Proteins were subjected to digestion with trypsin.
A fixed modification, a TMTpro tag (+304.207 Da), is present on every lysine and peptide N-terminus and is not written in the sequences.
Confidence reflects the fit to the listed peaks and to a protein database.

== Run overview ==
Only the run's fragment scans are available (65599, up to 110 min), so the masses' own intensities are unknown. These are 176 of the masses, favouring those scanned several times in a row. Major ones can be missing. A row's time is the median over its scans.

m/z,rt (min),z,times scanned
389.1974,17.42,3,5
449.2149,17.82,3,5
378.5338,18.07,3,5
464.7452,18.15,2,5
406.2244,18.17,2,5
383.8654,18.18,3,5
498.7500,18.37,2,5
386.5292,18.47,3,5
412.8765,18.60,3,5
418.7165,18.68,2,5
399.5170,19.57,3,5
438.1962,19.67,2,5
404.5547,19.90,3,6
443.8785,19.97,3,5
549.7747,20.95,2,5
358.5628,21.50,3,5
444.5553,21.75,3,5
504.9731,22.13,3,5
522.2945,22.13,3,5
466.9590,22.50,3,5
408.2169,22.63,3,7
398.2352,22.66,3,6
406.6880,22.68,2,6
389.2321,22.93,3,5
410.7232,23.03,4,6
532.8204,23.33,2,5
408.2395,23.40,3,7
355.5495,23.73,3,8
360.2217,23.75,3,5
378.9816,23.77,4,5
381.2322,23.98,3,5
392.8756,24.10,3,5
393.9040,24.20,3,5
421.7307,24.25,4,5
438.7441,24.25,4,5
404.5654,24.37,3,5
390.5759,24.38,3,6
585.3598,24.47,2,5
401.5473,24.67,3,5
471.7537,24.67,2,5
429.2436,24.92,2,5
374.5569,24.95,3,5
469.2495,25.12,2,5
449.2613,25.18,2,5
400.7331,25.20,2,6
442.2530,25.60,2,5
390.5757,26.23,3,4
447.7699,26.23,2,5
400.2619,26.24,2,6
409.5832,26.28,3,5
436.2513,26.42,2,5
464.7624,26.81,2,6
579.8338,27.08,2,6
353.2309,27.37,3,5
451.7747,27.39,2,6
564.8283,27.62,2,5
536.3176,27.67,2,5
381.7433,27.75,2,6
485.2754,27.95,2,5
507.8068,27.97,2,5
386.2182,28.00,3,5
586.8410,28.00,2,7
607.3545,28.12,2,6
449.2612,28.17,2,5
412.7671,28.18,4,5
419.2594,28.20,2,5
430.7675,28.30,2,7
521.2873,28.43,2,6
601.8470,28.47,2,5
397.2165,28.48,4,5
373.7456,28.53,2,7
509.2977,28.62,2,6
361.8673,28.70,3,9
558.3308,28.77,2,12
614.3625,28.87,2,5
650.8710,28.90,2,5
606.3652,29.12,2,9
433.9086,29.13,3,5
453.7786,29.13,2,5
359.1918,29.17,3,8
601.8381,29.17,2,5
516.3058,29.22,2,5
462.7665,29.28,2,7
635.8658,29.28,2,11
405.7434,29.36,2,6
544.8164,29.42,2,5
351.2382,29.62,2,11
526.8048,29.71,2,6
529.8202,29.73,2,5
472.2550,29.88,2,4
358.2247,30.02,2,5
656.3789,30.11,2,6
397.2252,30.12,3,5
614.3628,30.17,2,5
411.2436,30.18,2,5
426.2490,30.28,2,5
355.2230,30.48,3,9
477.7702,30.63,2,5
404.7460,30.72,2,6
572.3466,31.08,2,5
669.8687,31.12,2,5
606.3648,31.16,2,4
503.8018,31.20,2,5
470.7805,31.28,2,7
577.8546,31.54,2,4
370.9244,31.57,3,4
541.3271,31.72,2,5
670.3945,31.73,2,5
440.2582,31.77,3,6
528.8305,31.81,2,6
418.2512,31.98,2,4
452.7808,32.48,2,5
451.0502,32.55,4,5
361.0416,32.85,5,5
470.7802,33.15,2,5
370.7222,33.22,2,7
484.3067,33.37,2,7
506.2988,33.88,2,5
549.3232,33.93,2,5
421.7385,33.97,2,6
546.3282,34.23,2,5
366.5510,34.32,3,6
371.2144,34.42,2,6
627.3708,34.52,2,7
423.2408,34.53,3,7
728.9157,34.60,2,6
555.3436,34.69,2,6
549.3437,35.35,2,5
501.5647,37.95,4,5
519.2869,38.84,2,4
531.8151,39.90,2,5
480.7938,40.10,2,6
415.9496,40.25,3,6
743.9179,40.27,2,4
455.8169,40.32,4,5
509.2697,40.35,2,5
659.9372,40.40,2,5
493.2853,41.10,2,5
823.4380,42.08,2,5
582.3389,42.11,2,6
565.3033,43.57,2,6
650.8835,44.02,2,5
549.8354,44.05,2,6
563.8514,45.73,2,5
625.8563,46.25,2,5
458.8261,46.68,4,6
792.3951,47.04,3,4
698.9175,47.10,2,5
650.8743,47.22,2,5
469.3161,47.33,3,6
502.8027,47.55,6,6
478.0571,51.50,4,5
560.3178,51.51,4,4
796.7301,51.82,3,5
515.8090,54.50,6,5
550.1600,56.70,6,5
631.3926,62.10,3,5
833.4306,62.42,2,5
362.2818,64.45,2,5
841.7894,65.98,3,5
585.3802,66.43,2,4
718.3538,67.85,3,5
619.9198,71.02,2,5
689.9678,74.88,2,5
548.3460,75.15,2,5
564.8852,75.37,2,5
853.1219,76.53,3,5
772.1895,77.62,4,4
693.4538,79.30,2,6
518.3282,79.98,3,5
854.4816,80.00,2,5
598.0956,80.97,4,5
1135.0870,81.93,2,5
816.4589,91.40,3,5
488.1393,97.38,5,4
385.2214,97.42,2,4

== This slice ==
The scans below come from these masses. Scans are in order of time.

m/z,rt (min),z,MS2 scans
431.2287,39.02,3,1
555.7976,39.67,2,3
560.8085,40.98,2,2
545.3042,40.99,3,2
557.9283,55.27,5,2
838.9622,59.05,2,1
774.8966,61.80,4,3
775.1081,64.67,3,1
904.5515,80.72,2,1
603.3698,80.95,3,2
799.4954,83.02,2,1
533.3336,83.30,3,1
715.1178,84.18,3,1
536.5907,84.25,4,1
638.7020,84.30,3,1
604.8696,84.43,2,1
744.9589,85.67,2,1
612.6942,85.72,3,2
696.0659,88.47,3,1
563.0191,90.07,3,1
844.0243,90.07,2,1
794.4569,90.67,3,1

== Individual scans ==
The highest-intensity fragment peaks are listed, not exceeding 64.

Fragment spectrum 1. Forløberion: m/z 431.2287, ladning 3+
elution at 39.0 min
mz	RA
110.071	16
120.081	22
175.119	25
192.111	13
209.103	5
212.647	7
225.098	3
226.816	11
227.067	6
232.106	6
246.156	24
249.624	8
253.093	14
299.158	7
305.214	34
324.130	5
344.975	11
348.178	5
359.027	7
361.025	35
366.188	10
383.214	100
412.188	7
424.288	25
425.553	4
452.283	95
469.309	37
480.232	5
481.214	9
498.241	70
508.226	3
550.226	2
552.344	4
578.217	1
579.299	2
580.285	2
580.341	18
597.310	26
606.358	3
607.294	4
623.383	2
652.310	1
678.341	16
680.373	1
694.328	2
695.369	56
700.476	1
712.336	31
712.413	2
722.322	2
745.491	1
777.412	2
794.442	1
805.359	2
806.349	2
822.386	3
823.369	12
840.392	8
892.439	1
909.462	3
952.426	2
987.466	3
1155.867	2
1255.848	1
Identified fragments: 175.119 (y1), 246.156 (y2), 383.214 (y3), 192.111 (y3 2+), 498.241 (y4), 249.624 (y4 2+), 597.310 (y5), 299.158 (y5 2+), 712.336 (y6), 840.392 (y7), 452.283 (b1), 580.341 (b2), 695.369 (b3), 794.442 (b4), 909.462 (b5), 366.188 (y3-NH3), 480.232 (y4-H2O), 481.214 (y4-NH3), 579.299 (y5-H2O), 580.285 (y5-NH3), 694.328 (y6-H2O), 822.386 (y7-H2O), 823.369 (y7-NH3), 412.188 (y7-NH3 2+), 678.341 (b3-NH3), 777.412 (b4-NH3), 892.439 (b5-NH3), 424.288 (a1), 552.344 (a2), 425.553 (precursor-NH3 3+), 209.103 (internal HA), 225.098 (internal DH-CO), 253.093 (internal DH), 324.130 (internal DHA), 110.071 (imm(H)), 120.081 (imm(F)), 305.214 (cleaved tag)
Putative IDs:
* FQDVDHAR, confident

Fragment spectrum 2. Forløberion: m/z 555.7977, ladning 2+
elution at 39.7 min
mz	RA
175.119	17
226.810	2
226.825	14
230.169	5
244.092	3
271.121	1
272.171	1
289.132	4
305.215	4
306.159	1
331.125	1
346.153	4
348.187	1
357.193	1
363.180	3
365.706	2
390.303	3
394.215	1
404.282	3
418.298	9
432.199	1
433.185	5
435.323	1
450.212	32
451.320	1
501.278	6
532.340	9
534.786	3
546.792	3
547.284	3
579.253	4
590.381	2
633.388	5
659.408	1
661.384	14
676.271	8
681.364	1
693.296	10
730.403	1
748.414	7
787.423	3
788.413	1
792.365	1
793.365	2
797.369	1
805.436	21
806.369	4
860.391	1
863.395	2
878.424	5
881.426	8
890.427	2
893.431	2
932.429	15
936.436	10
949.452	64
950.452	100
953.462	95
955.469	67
Identified fragments: 175.119 (y1), 306.159 (y2), 363.180 (y3), 450.212 (y4), 579.253 (y5), 693.296 (y6), 418.298 (b1), 532.340 (b2), 661.384 (b3), 748.414 (b4), 805.436 (b5), 289.132 (y2-NH3), 346.153 (y3-NH3), 432.199 (y4-H2O), 433.185 (y4-NH3), 676.271 (y6-NH3), 730.403 (b4-H2O), 787.423 (b5-H2O), 788.413 (b5-NH3), 390.303 (a1), 633.388 (a3), 546.792 (precursor-H2O 2+), 547.284 (precursor-NH3 2+), 331.125 (internal NES), 305.215 (cleaved tag)
Putative IDs:
* LNESGMR, confident

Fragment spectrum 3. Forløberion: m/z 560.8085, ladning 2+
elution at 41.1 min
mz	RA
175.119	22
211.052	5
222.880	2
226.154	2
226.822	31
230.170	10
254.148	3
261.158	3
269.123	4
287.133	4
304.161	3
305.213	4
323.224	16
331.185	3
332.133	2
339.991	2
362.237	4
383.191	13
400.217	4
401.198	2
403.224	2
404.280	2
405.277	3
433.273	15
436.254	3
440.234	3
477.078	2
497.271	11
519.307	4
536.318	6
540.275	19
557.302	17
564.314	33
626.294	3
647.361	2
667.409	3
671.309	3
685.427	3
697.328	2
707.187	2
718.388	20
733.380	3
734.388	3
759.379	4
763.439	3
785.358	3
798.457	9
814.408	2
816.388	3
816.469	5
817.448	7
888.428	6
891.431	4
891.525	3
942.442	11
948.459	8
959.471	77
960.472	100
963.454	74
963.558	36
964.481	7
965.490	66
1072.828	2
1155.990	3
Identified fragments: 175.119 (y1), 304.161 (y2), 403.224 (y3), 557.302 (y5), 759.379 (y7), 362.237 (b1), 433.273 (b2), 564.314 (b3), 718.388 (b5), 817.448 (b6), 287.133 (y2-NH3), 540.275 (y5-NH3), 671.309 (y6-NH3), 405.277 (a2), 536.318 (a3), 254.148 (internal PGV), 383.191 (internal PGVE), 305.213 (cleaved tag)
Putative IDs:
* GAMPGVER, confident

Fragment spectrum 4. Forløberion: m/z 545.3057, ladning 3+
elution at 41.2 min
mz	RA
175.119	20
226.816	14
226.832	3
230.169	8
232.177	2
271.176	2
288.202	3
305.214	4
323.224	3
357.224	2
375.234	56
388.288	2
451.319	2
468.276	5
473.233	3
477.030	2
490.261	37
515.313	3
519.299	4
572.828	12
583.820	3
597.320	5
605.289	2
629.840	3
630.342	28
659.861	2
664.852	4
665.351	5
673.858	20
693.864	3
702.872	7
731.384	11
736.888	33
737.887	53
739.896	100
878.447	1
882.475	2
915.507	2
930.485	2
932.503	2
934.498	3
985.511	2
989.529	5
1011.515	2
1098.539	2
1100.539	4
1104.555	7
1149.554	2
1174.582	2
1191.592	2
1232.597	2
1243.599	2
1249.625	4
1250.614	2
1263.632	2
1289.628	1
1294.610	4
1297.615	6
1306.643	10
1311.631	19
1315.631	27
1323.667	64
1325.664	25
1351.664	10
Identified fragments: 175.119 (y1), 288.202 (y2), 375.234 (y3), 490.261 (y4), 605.289 (y5), 519.299 (y6 2+), 583.820 (y7 2+), 468.276 (b1), 597.320 (b2), 515.313 (b3 2+), 572.828 (b4 2+), 630.342 (b5 2+), 673.858 (b6 2+), 271.176 (y2-NH3), 357.224 (y3-H2O), 473.233 (y4-NH3), 664.852 (b6-H2O 2+), 305.214 (cleaved tag), 665.351 (b6-H2O 2+ isotope)
Putative IDs:
* YEKDDSIR, confident

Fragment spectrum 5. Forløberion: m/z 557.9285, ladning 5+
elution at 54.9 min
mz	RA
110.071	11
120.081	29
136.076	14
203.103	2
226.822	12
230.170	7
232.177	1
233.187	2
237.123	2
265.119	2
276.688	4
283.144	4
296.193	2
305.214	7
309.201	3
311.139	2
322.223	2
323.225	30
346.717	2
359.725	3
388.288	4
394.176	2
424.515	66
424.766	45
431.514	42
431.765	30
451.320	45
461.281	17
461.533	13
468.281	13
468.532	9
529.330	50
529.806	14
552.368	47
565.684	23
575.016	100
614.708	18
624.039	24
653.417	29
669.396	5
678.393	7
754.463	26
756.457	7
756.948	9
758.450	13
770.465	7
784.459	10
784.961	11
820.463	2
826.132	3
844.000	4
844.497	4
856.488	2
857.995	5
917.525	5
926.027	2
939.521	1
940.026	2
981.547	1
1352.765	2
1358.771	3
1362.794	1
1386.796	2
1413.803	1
Identified fragments: -
Putative IDs: no confident match

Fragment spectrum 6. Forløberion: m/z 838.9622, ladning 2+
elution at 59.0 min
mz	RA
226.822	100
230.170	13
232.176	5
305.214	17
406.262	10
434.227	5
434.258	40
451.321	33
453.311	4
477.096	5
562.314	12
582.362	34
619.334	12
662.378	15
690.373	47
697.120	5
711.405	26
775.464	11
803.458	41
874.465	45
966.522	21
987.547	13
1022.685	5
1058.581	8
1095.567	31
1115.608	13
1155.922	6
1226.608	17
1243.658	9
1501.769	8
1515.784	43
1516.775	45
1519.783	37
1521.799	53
Identified fragments: 451.321 (y1), 582.362 (y2), 711.405 (y3), 874.465 (y4), 987.547 (y5), 1058.581 (y6), 1115.608 (y7), 1243.658 (y8), 434.258 (b1), 562.314 (b2), 619.334 (b3), 690.373 (b4), 803.458 (b5), 966.522 (b6), 1095.567 (b7), 1226.608 (b8), 406.262 (a1), 662.378 (a4), 775.464 (a5), 305.214 (cleaved tag)
Putative IDs:
* EQGAIYEMK, confident

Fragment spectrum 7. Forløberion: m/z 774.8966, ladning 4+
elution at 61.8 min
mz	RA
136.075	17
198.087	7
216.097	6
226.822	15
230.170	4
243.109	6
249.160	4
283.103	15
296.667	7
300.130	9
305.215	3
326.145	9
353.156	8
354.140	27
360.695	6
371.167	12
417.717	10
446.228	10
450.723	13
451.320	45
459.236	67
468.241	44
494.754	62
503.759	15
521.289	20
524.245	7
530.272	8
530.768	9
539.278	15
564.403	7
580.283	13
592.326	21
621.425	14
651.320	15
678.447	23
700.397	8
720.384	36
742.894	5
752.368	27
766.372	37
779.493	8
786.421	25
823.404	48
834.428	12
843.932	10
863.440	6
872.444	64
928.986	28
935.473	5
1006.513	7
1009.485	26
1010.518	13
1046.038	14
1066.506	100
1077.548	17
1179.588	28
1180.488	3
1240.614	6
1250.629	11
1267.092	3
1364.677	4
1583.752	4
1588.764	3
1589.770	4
Identified fragments: -
Putative IDs: no peptide assigned

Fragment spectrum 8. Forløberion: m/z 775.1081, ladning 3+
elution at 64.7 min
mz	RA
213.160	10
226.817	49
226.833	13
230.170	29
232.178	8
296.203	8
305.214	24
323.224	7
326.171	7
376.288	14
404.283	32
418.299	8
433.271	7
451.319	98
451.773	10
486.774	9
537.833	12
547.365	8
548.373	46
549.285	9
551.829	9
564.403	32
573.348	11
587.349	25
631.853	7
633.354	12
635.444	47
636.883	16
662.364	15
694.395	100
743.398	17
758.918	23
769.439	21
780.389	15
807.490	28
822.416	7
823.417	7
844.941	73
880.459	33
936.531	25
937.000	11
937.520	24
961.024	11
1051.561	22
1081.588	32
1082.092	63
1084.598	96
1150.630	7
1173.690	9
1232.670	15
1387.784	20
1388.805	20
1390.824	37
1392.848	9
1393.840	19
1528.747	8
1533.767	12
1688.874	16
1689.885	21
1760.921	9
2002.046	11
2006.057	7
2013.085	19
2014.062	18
Identified fragments: 451.319 (y1), 564.403 (y2), 635.444 (y3), 807.490 (y5), 936.531 (y6), 1051.561 (y7), 1150.630 (y8), 404.283 (b1), 451.773 (b6 2+), 551.829 (b8 2+), 1173.690 (b9), 587.349 (b9 2+), 636.883 (b10 2+), 1387.784 (b11), 694.395 (b11 2+), 758.918 (b12 2+), 1688.874 (b14), 844.941 (b14 2+), 880.459 (b15 2+), 937.000 (b16 2+), 486.774 (b7-NH3 2+), 376.288 (a1), 769.439 (precursor-NH3 3+), 305.214 (cleaved tag), 1689.885 (b14 isotope)
Putative IDs:
* VGGRVESLAVDEGDAIK, confident

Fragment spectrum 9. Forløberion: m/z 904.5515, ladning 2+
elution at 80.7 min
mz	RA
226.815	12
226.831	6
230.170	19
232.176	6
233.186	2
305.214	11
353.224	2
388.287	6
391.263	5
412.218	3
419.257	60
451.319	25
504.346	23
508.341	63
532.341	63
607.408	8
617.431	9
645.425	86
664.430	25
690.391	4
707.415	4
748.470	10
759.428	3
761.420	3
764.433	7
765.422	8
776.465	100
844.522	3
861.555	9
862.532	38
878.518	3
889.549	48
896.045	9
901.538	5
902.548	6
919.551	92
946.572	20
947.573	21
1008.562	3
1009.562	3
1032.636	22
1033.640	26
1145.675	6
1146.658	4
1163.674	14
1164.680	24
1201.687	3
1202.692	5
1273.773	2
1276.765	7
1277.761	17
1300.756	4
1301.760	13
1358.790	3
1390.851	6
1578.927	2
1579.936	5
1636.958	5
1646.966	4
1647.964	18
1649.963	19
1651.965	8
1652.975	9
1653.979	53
Identified fragments: 451.319 (y1), 508.341 (y2), 607.408 (y3), 664.430 (y4), 862.532 (y6), 919.551 (y7), 1032.636 (y8), 1163.674 (y9), 1276.765 (y10), 419.257 (b1), 532.341 (b2), 645.425 (b3), 776.465 (b4), 889.549 (b5), 946.572 (b6), 1201.687 (b9), 1300.756 (b10), 844.522 (y6-H2O), 901.538 (y7-H2O), 1145.675 (y9-H2O), 1146.658 (y9-NH3), 391.263 (a1), 504.346 (a2), 617.431 (a3), 748.470 (a4), 861.555 (a5), 896.045 (precursor-NH3 2+), 412.218 (internal PTGVG), 305.214 (cleaved tag), 947.573 (b6 isotope), 1033.640 (y8 isotope)
Putative IDs:
* NILMIGPTGVGK, confident

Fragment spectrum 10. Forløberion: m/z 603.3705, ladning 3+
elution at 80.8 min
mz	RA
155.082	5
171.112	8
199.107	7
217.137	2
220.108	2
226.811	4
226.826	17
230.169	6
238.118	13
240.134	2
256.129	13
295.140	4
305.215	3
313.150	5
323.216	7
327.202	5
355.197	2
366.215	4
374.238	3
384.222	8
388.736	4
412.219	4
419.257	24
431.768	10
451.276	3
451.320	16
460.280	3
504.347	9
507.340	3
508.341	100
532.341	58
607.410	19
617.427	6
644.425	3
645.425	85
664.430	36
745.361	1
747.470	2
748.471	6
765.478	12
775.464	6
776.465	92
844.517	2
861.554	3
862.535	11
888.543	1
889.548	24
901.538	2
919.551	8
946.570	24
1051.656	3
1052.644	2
Same neutral mass as scan 9, in a different charge state and at about the same time. Recurring here: scan 9's b5, b6, y1, y2, y3, y4, y6 and y7.
Identified fragments: 451.320 (y1), 508.341 (y2), 607.410 (y3), 664.430 (y4), 765.478 (y5), 862.535 (y6), 431.768 (y6 2+), 919.551 (y7), 460.280 (y7 2+), 419.257 (b1), 532.341 (b2), 645.425 (b3), 776.465 (b4), 889.548 (b5), 946.570 (b6), 747.470 (y5-H2O), 374.238 (y5-H2O 2+), 844.517 (y6-H2O), 901.538 (y7-H2O), 451.276 (y7-H2O 2+), 504.347 (a2), 617.427 (a3), 748.471 (a4), 861.554 (a5), 155.082 (internal GP), 171.112 (internal IG), 199.107 (internal PT), 238.118 (internal GPT-H2O), 256.129 (internal GPT), 313.150 (internal GPTG), 355.197 (internal PTGV), 412.219 (internal PTGVG), 305.215 (cleaved tag)
Putative IDs:
* NILMIGPTGVGK, confident

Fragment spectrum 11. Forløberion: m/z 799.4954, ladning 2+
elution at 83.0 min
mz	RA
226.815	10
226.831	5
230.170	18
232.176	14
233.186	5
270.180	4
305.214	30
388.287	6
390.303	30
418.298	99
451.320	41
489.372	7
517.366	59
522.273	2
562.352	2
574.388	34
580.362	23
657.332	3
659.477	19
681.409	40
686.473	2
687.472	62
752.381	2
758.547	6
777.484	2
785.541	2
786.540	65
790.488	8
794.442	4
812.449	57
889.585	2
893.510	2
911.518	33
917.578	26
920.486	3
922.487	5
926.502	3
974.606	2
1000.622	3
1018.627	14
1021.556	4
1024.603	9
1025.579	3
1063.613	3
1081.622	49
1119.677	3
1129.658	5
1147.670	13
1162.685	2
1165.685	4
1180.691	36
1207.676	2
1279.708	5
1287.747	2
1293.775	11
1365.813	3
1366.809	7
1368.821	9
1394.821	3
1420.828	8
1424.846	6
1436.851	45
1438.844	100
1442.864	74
Identified fragments: 451.320 (y1), 580.362 (y2), 681.409 (y3), 812.449 (y4), 911.518 (y5), 1024.603 (y6), 1081.622 (y7), 1180.691 (y8), 418.298 (b1), 517.366 (b2), 574.388 (b3), 687.472 (b4), 786.540 (b5), 917.578 (b6), 1018.627 (b7), 1147.670 (b8), 562.352 (y2-H2O), 794.442 (y4-H2O), 893.510 (y5-H2O), 1063.613 (y7-H2O), 1162.685 (y8-H2O), 1000.622 (b7-H2O), 1129.658 (b8-H2O), 390.303 (a1), 489.372 (a2), 659.477 (a4), 758.547 (a5), 889.585 (a6), 1119.677 (a8), 790.488 (precursor-H2O 2+), 270.180 (internal VGL), 305.214 (cleaved tag)
Putative IDs:
* LVGLVMTEK, confident

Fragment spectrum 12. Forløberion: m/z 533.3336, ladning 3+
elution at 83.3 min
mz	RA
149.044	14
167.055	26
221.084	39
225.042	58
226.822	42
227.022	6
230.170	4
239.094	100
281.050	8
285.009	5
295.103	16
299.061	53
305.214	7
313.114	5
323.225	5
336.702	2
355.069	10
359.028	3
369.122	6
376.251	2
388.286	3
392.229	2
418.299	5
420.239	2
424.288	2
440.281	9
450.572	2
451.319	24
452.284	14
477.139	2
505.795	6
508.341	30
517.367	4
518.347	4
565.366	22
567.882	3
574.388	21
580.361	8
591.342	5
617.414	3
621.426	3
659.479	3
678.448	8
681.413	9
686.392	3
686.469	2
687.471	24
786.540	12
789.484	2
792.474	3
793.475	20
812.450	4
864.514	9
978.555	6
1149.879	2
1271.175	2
The same neutral mass as scan 11, at another charge and at about the same time. Recurring here: that scan's b2, b3, b4, b5, y1, y2, y3 and y4.
Identified fragments: 451.319 (y1), 580.361 (y2), 681.413 (y3), 812.450 (y4), 418.299 (b1), 517.367 (b2), 574.388 (b3), 687.471 (b4), 786.540 (b5), 659.479 (a4), 305.214 (cleaved tag)
Putative IDs:
* LVGLVMTEK, confident

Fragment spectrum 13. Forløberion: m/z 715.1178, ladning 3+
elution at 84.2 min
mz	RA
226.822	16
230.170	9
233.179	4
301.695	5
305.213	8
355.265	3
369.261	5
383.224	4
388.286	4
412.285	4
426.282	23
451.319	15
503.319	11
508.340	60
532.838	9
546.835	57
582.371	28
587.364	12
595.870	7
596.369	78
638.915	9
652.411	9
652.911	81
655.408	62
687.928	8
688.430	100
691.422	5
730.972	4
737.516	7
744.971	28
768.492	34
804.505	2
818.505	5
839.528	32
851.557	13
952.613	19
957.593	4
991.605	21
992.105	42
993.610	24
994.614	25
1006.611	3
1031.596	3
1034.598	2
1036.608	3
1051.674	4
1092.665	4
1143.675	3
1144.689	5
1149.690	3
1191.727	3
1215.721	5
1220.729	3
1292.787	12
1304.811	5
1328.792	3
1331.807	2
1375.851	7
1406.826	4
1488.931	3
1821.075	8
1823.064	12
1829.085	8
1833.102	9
Identified fragments: 451.319 (y1), 508.340 (y2), 655.408 (y3), 768.492 (y4), 839.528 (y5), 952.613 (y6), 1051.674 (y7), 1292.787 (y10), 1406.826 (y11), 737.516 (b1), 369.261 (b1 2+), 851.557 (b2), 426.282 (b2 2+), 503.319 (b4 2+), 1092.665 (b5), 546.835 (b5 2+), 1191.727 (b6), 596.369 (b6 2+), 1304.811 (b7), 652.911 (b7 2+), 1375.851 (b8), 688.430 (b8 2+), 1488.931 (b9), 744.971 (b9 2+), 818.505 (b10 2+), 587.364 (b6-H2O 2+), 305.213 (cleaved tag)
Putative IDs:
* KNPGSVLALFGK, confident

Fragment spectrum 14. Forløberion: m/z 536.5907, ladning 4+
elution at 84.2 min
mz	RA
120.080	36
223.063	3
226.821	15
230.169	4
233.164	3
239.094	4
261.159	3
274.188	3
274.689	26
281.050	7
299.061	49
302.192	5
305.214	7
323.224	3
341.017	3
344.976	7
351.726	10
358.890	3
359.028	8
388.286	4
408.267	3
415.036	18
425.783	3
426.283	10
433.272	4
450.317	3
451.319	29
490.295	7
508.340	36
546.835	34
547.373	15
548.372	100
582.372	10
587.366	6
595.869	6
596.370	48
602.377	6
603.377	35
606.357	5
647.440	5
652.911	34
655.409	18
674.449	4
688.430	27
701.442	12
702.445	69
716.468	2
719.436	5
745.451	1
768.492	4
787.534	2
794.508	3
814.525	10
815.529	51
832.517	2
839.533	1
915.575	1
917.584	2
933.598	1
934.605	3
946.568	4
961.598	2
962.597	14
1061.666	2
The same neutral mass as scan 13, in a different charge state and at about the same time. Recurring here: scan 13's b6 2+, b7 2+, b8 2+, y1, y2, y3, y4 and y5.
Identified fragments: 451.319 (y1), 508.340 (y2), 655.409 (y3), 768.492 (y4), 839.533 (y5), 426.283 (b2 2+), 546.835 (b5 2+), 596.370 (b6 2+), 652.911 (b7 2+), 688.430 (b8 2+), 587.366 (b6-H2O 2+), 120.080 (imm(F)), 305.214 (cleaved tag)
Putative IDs:
* KNPGSVLALFGK, confident

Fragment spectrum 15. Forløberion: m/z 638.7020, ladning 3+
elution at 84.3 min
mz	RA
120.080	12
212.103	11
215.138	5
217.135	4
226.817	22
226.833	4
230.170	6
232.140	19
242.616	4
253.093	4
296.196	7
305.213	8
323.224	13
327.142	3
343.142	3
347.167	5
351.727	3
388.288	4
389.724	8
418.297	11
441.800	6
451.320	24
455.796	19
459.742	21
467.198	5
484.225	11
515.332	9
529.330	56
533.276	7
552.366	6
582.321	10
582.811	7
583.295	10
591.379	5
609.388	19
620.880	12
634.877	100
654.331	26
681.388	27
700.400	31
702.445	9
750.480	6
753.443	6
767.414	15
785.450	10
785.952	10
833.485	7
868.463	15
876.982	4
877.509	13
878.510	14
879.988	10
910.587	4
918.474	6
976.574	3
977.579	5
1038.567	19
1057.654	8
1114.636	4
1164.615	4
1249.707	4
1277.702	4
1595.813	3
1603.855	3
Identified fragments: 451.320 (y1), 750.480 (y3), 918.474 (b5), 459.742 (b5 2+), 533.276 (b6 2+), 1164.615 (b7), 582.811 (b7 2+), 1277.702 (b8), 1249.707 (a8), 120.080 (imm(F)), 305.213 (cleaved tag)
Putative IDs:
* RNPMDFVLWK, fairly confident

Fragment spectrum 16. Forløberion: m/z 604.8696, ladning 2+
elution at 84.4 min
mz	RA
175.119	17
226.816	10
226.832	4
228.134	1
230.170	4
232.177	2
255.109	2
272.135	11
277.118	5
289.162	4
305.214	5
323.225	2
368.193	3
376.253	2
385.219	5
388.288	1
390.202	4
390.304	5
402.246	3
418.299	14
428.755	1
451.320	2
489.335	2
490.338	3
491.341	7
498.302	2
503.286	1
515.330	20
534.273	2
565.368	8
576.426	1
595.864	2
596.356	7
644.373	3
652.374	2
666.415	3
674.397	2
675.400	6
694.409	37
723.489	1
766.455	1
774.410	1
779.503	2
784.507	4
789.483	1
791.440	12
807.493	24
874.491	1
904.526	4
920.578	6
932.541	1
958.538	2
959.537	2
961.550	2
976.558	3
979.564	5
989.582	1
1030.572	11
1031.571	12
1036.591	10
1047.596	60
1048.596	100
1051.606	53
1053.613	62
Identified fragments: 175.119 (y1), 289.162 (y2), 402.246 (y3), 515.330 (y4), 644.373 (y5), 791.440 (y6), 418.299 (b1), 565.368 (b2), 694.409 (b3), 807.493 (b4), 920.578 (b5), 272.135 (y2-NH3), 385.219 (y3-NH3), 498.302 (y4-NH3), 774.410 (y6-NH3), 789.483 (b4-H2O), 390.304 (a1), 666.415 (a3), 779.503 (a4), 595.864 (precursor-H2O 2+), 596.356 (precursor-NH3 2+), 390.202 (internal FEI), 503.286 (internal FEIL), 305.214 (cleaved tag)
Putative IDs:
* LFEILNR, confident

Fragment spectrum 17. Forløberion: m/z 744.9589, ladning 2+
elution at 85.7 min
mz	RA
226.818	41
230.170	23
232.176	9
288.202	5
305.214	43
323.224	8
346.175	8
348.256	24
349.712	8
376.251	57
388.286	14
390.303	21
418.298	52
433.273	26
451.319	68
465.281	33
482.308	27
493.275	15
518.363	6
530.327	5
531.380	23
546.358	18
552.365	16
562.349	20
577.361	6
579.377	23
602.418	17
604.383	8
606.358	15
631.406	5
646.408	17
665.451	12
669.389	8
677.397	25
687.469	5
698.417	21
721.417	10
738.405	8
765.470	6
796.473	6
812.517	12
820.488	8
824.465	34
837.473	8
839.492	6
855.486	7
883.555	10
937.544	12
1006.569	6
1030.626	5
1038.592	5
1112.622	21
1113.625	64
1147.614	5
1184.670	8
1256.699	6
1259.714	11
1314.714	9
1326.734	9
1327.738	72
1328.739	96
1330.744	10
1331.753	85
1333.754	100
Identified fragments: 451.319 (y1), 552.365 (y2), 665.451 (y3), 812.517 (y4), 883.555 (y5), 493.275 (b2), 606.358 (b3), 677.397 (b4), 824.465 (b5), 937.544 (b6), 1038.592 (b7), 433.273 (y5-H2O 2+), 465.281 (a2), 796.473 (a5), 305.214 (cleaved tag)
Putative IDs:
* GMLAFITK, confident

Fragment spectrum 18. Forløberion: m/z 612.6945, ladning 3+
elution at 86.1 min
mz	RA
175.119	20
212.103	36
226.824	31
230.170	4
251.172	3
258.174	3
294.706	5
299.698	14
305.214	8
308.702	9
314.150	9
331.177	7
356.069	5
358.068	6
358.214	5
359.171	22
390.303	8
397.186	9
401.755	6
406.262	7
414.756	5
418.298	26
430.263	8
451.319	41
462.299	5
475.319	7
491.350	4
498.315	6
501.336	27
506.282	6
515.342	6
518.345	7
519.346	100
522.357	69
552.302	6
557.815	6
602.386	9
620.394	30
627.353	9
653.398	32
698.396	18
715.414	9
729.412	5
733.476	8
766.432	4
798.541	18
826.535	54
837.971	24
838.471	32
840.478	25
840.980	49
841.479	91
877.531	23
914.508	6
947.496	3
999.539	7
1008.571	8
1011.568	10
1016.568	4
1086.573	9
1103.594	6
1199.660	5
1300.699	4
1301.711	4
Identified fragments: 175.119 (y1), 515.342 (y4), 258.174 (y4 2+), 715.414 (y6), 358.214 (y6 2+), 414.756 (y7 2+), 1016.568 (y9), 1103.594 (y10), 552.302 (y10 2+), 406.262 (b1), 519.346 (b2), 620.394 (b3), 733.476 (b4), 877.531 (b6), 1008.571 (b7), 498.315 (y4-NH3), 627.353 (y5-NH3), 698.396 (y6-NH3), 999.539 (y9-NH3), 1086.573 (y10-NH3), 1199.660 (y11-NH3), 1300.699 (y12-NH3), 501.336 (b2-H2O), 602.386 (b3-H2O), 491.350 (a2), 305.214 (cleaved tag), 1301.711 (y12-NH3 isotope)
Putative IDs:
* TLTLSGMLAEAIRR, confident

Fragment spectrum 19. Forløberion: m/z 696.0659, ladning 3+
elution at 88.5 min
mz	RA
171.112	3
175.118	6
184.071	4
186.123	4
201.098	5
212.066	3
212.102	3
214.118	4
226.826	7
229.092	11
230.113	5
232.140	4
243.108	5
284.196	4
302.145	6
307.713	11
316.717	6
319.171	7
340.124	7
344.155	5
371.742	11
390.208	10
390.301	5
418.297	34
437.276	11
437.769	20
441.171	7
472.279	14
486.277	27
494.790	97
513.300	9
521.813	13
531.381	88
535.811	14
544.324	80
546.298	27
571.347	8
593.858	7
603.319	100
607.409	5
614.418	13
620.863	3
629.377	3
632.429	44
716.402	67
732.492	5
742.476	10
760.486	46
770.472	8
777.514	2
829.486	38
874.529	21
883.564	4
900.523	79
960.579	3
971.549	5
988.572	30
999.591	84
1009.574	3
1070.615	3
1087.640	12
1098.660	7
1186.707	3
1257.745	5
Identified fragments: -
Putative IDs: unidentified

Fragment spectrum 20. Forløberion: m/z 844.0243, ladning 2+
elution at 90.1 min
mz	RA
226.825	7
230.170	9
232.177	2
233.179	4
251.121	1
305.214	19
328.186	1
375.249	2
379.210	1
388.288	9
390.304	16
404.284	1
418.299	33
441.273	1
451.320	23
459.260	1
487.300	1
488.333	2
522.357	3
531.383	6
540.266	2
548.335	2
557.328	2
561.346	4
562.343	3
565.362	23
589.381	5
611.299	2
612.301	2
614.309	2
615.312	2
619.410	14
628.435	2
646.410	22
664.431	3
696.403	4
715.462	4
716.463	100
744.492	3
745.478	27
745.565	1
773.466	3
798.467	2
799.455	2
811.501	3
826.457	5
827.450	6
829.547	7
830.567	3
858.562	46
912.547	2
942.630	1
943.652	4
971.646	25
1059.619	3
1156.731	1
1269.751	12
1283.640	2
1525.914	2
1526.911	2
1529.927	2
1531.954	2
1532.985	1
Identified fragments: 451.320 (y1), 565.362 (y2), 664.431 (y3), 811.501 (y4), 912.547 (y5), 1059.619 (y6), 1269.751 (y8), 418.299 (b1), 628.435 (b3), 548.335 (y2-NH3), 390.304 (a1), 459.260 (internal PIFT), 305.214 (cleaved tag)
Putative IDs:
* IPIFTFVNK, confident
Another precursor seems to contribute: ILDVLIPPAK/2 at m/z 844.05, with 522.357 (y2), 531.383 (b2), 619.410 (y3), 646.410 (b3), 716.463 (y4), 745.478 (b4), 829.547 (y5), 858.562 (b5), 942.630 (y6), 971.646 (b6), 1156.731 (y8)

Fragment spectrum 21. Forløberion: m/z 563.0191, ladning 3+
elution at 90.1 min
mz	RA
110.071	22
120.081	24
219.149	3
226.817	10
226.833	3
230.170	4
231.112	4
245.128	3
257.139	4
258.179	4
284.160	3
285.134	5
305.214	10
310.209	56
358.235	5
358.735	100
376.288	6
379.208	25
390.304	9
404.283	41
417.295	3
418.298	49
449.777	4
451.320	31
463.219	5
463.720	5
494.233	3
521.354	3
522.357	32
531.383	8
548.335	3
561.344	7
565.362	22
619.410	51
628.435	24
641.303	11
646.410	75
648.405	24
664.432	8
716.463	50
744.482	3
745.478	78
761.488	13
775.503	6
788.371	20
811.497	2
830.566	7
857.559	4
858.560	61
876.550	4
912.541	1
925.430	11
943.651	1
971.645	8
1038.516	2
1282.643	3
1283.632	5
The same neutral mass as scan 20, at another charge and at about the same time. The peaks in common include that scan's b1, b3, y1, y2, y3, y4 and y5.
Identified fragments: 451.320 (y1), 565.362 (y2), 664.432 (y3), 811.497 (y4), 912.541 (y5), 418.298 (b1), 628.435 (b3), 775.503 (b4), 876.550 (b5), 548.335 (y2-NH3), 390.304 (a1), 120.081 (imm(F)), 305.214 (cleaved tag)
Putative IDs:
* IPIFTFVNK, confident
Another precursor seems to contribute: ILDVLIPPAK/3 at m/z 563.04, with 522.357 (y2), 531.383 (b2), 619.410 (y3), 646.410 (b3), 716.463 (y4), 745.478 (b4), 858.560 (b5), 971.645 (b6)

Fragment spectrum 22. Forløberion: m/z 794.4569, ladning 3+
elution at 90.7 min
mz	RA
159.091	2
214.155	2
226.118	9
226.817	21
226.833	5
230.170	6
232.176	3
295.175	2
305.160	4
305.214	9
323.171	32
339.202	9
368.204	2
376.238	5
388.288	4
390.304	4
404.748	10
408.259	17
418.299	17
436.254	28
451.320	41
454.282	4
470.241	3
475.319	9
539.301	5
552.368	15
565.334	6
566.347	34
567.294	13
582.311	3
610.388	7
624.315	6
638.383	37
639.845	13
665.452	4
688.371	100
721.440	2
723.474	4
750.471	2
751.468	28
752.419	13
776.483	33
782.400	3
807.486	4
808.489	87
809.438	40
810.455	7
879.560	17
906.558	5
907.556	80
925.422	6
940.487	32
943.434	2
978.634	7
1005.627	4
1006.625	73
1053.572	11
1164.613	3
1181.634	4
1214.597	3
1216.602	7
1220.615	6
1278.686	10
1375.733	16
Identified fragments: 451.320 (y1), 566.347 (y2), 752.419 (y3), 940.487 (y5), 1053.572 (y6), 1181.634 (y7), 1278.686 (y8), 639.845 (y8 2+), 1375.733 (y9), 688.371 (y9 2+), 418.299 (b1), 475.319 (b2), 638.383 (b3), 751.468 (b4), 808.489 (b5), 907.556 (b6), 1006.625 (b7), 368.204 (y3-NH3 2+), 1164.613 (y7-NH3), 582.311 (y7-H2O 2+), 390.304 (a1), 610.388 (a3), 723.474 (a4), 879.560 (a6), 978.634 (a7), 226.118 (internal PQ), 323.171 (internal PPQ), 339.202 (internal PQI), 436.254 (internal PPQI), 470.241 (internal PQIM), 567.294 (internal PPQIM), 624.315 (internal PPQIMG), 159.091 (imm(W)), 305.214 (cleaved tag)
Putative IDs:
* IGYIGVVPPQIMGWDK, confident

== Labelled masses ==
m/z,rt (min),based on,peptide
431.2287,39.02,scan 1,FQDVDHAR
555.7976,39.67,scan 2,LNESGMR
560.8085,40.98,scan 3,GAMPGVER
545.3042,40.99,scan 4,YEKDDSIR
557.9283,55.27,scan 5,not assigned
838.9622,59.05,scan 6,EQGAIYEMK
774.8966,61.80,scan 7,not assigned
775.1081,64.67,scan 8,VGGRVESLAVDEGDAIK
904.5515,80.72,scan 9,NILMIGPTGVGK
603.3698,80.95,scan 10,NILMIGPTGVGK
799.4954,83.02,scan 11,LVGLVMTEK
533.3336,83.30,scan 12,LVGLVMTEK
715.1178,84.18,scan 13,KNPGSVLALFGK
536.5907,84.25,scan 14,KNPGSVLALFGK
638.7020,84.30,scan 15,RNPMDFVLWK
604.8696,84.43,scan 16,LFEILNR
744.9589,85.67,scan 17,GMLAFITK
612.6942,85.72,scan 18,TLTLSGMLAEAIRR
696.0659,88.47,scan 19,not assigned
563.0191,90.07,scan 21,IPIFTFVNK
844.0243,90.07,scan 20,IPIFTFVNK
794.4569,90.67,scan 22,IGYIGVVPPQIMGWDK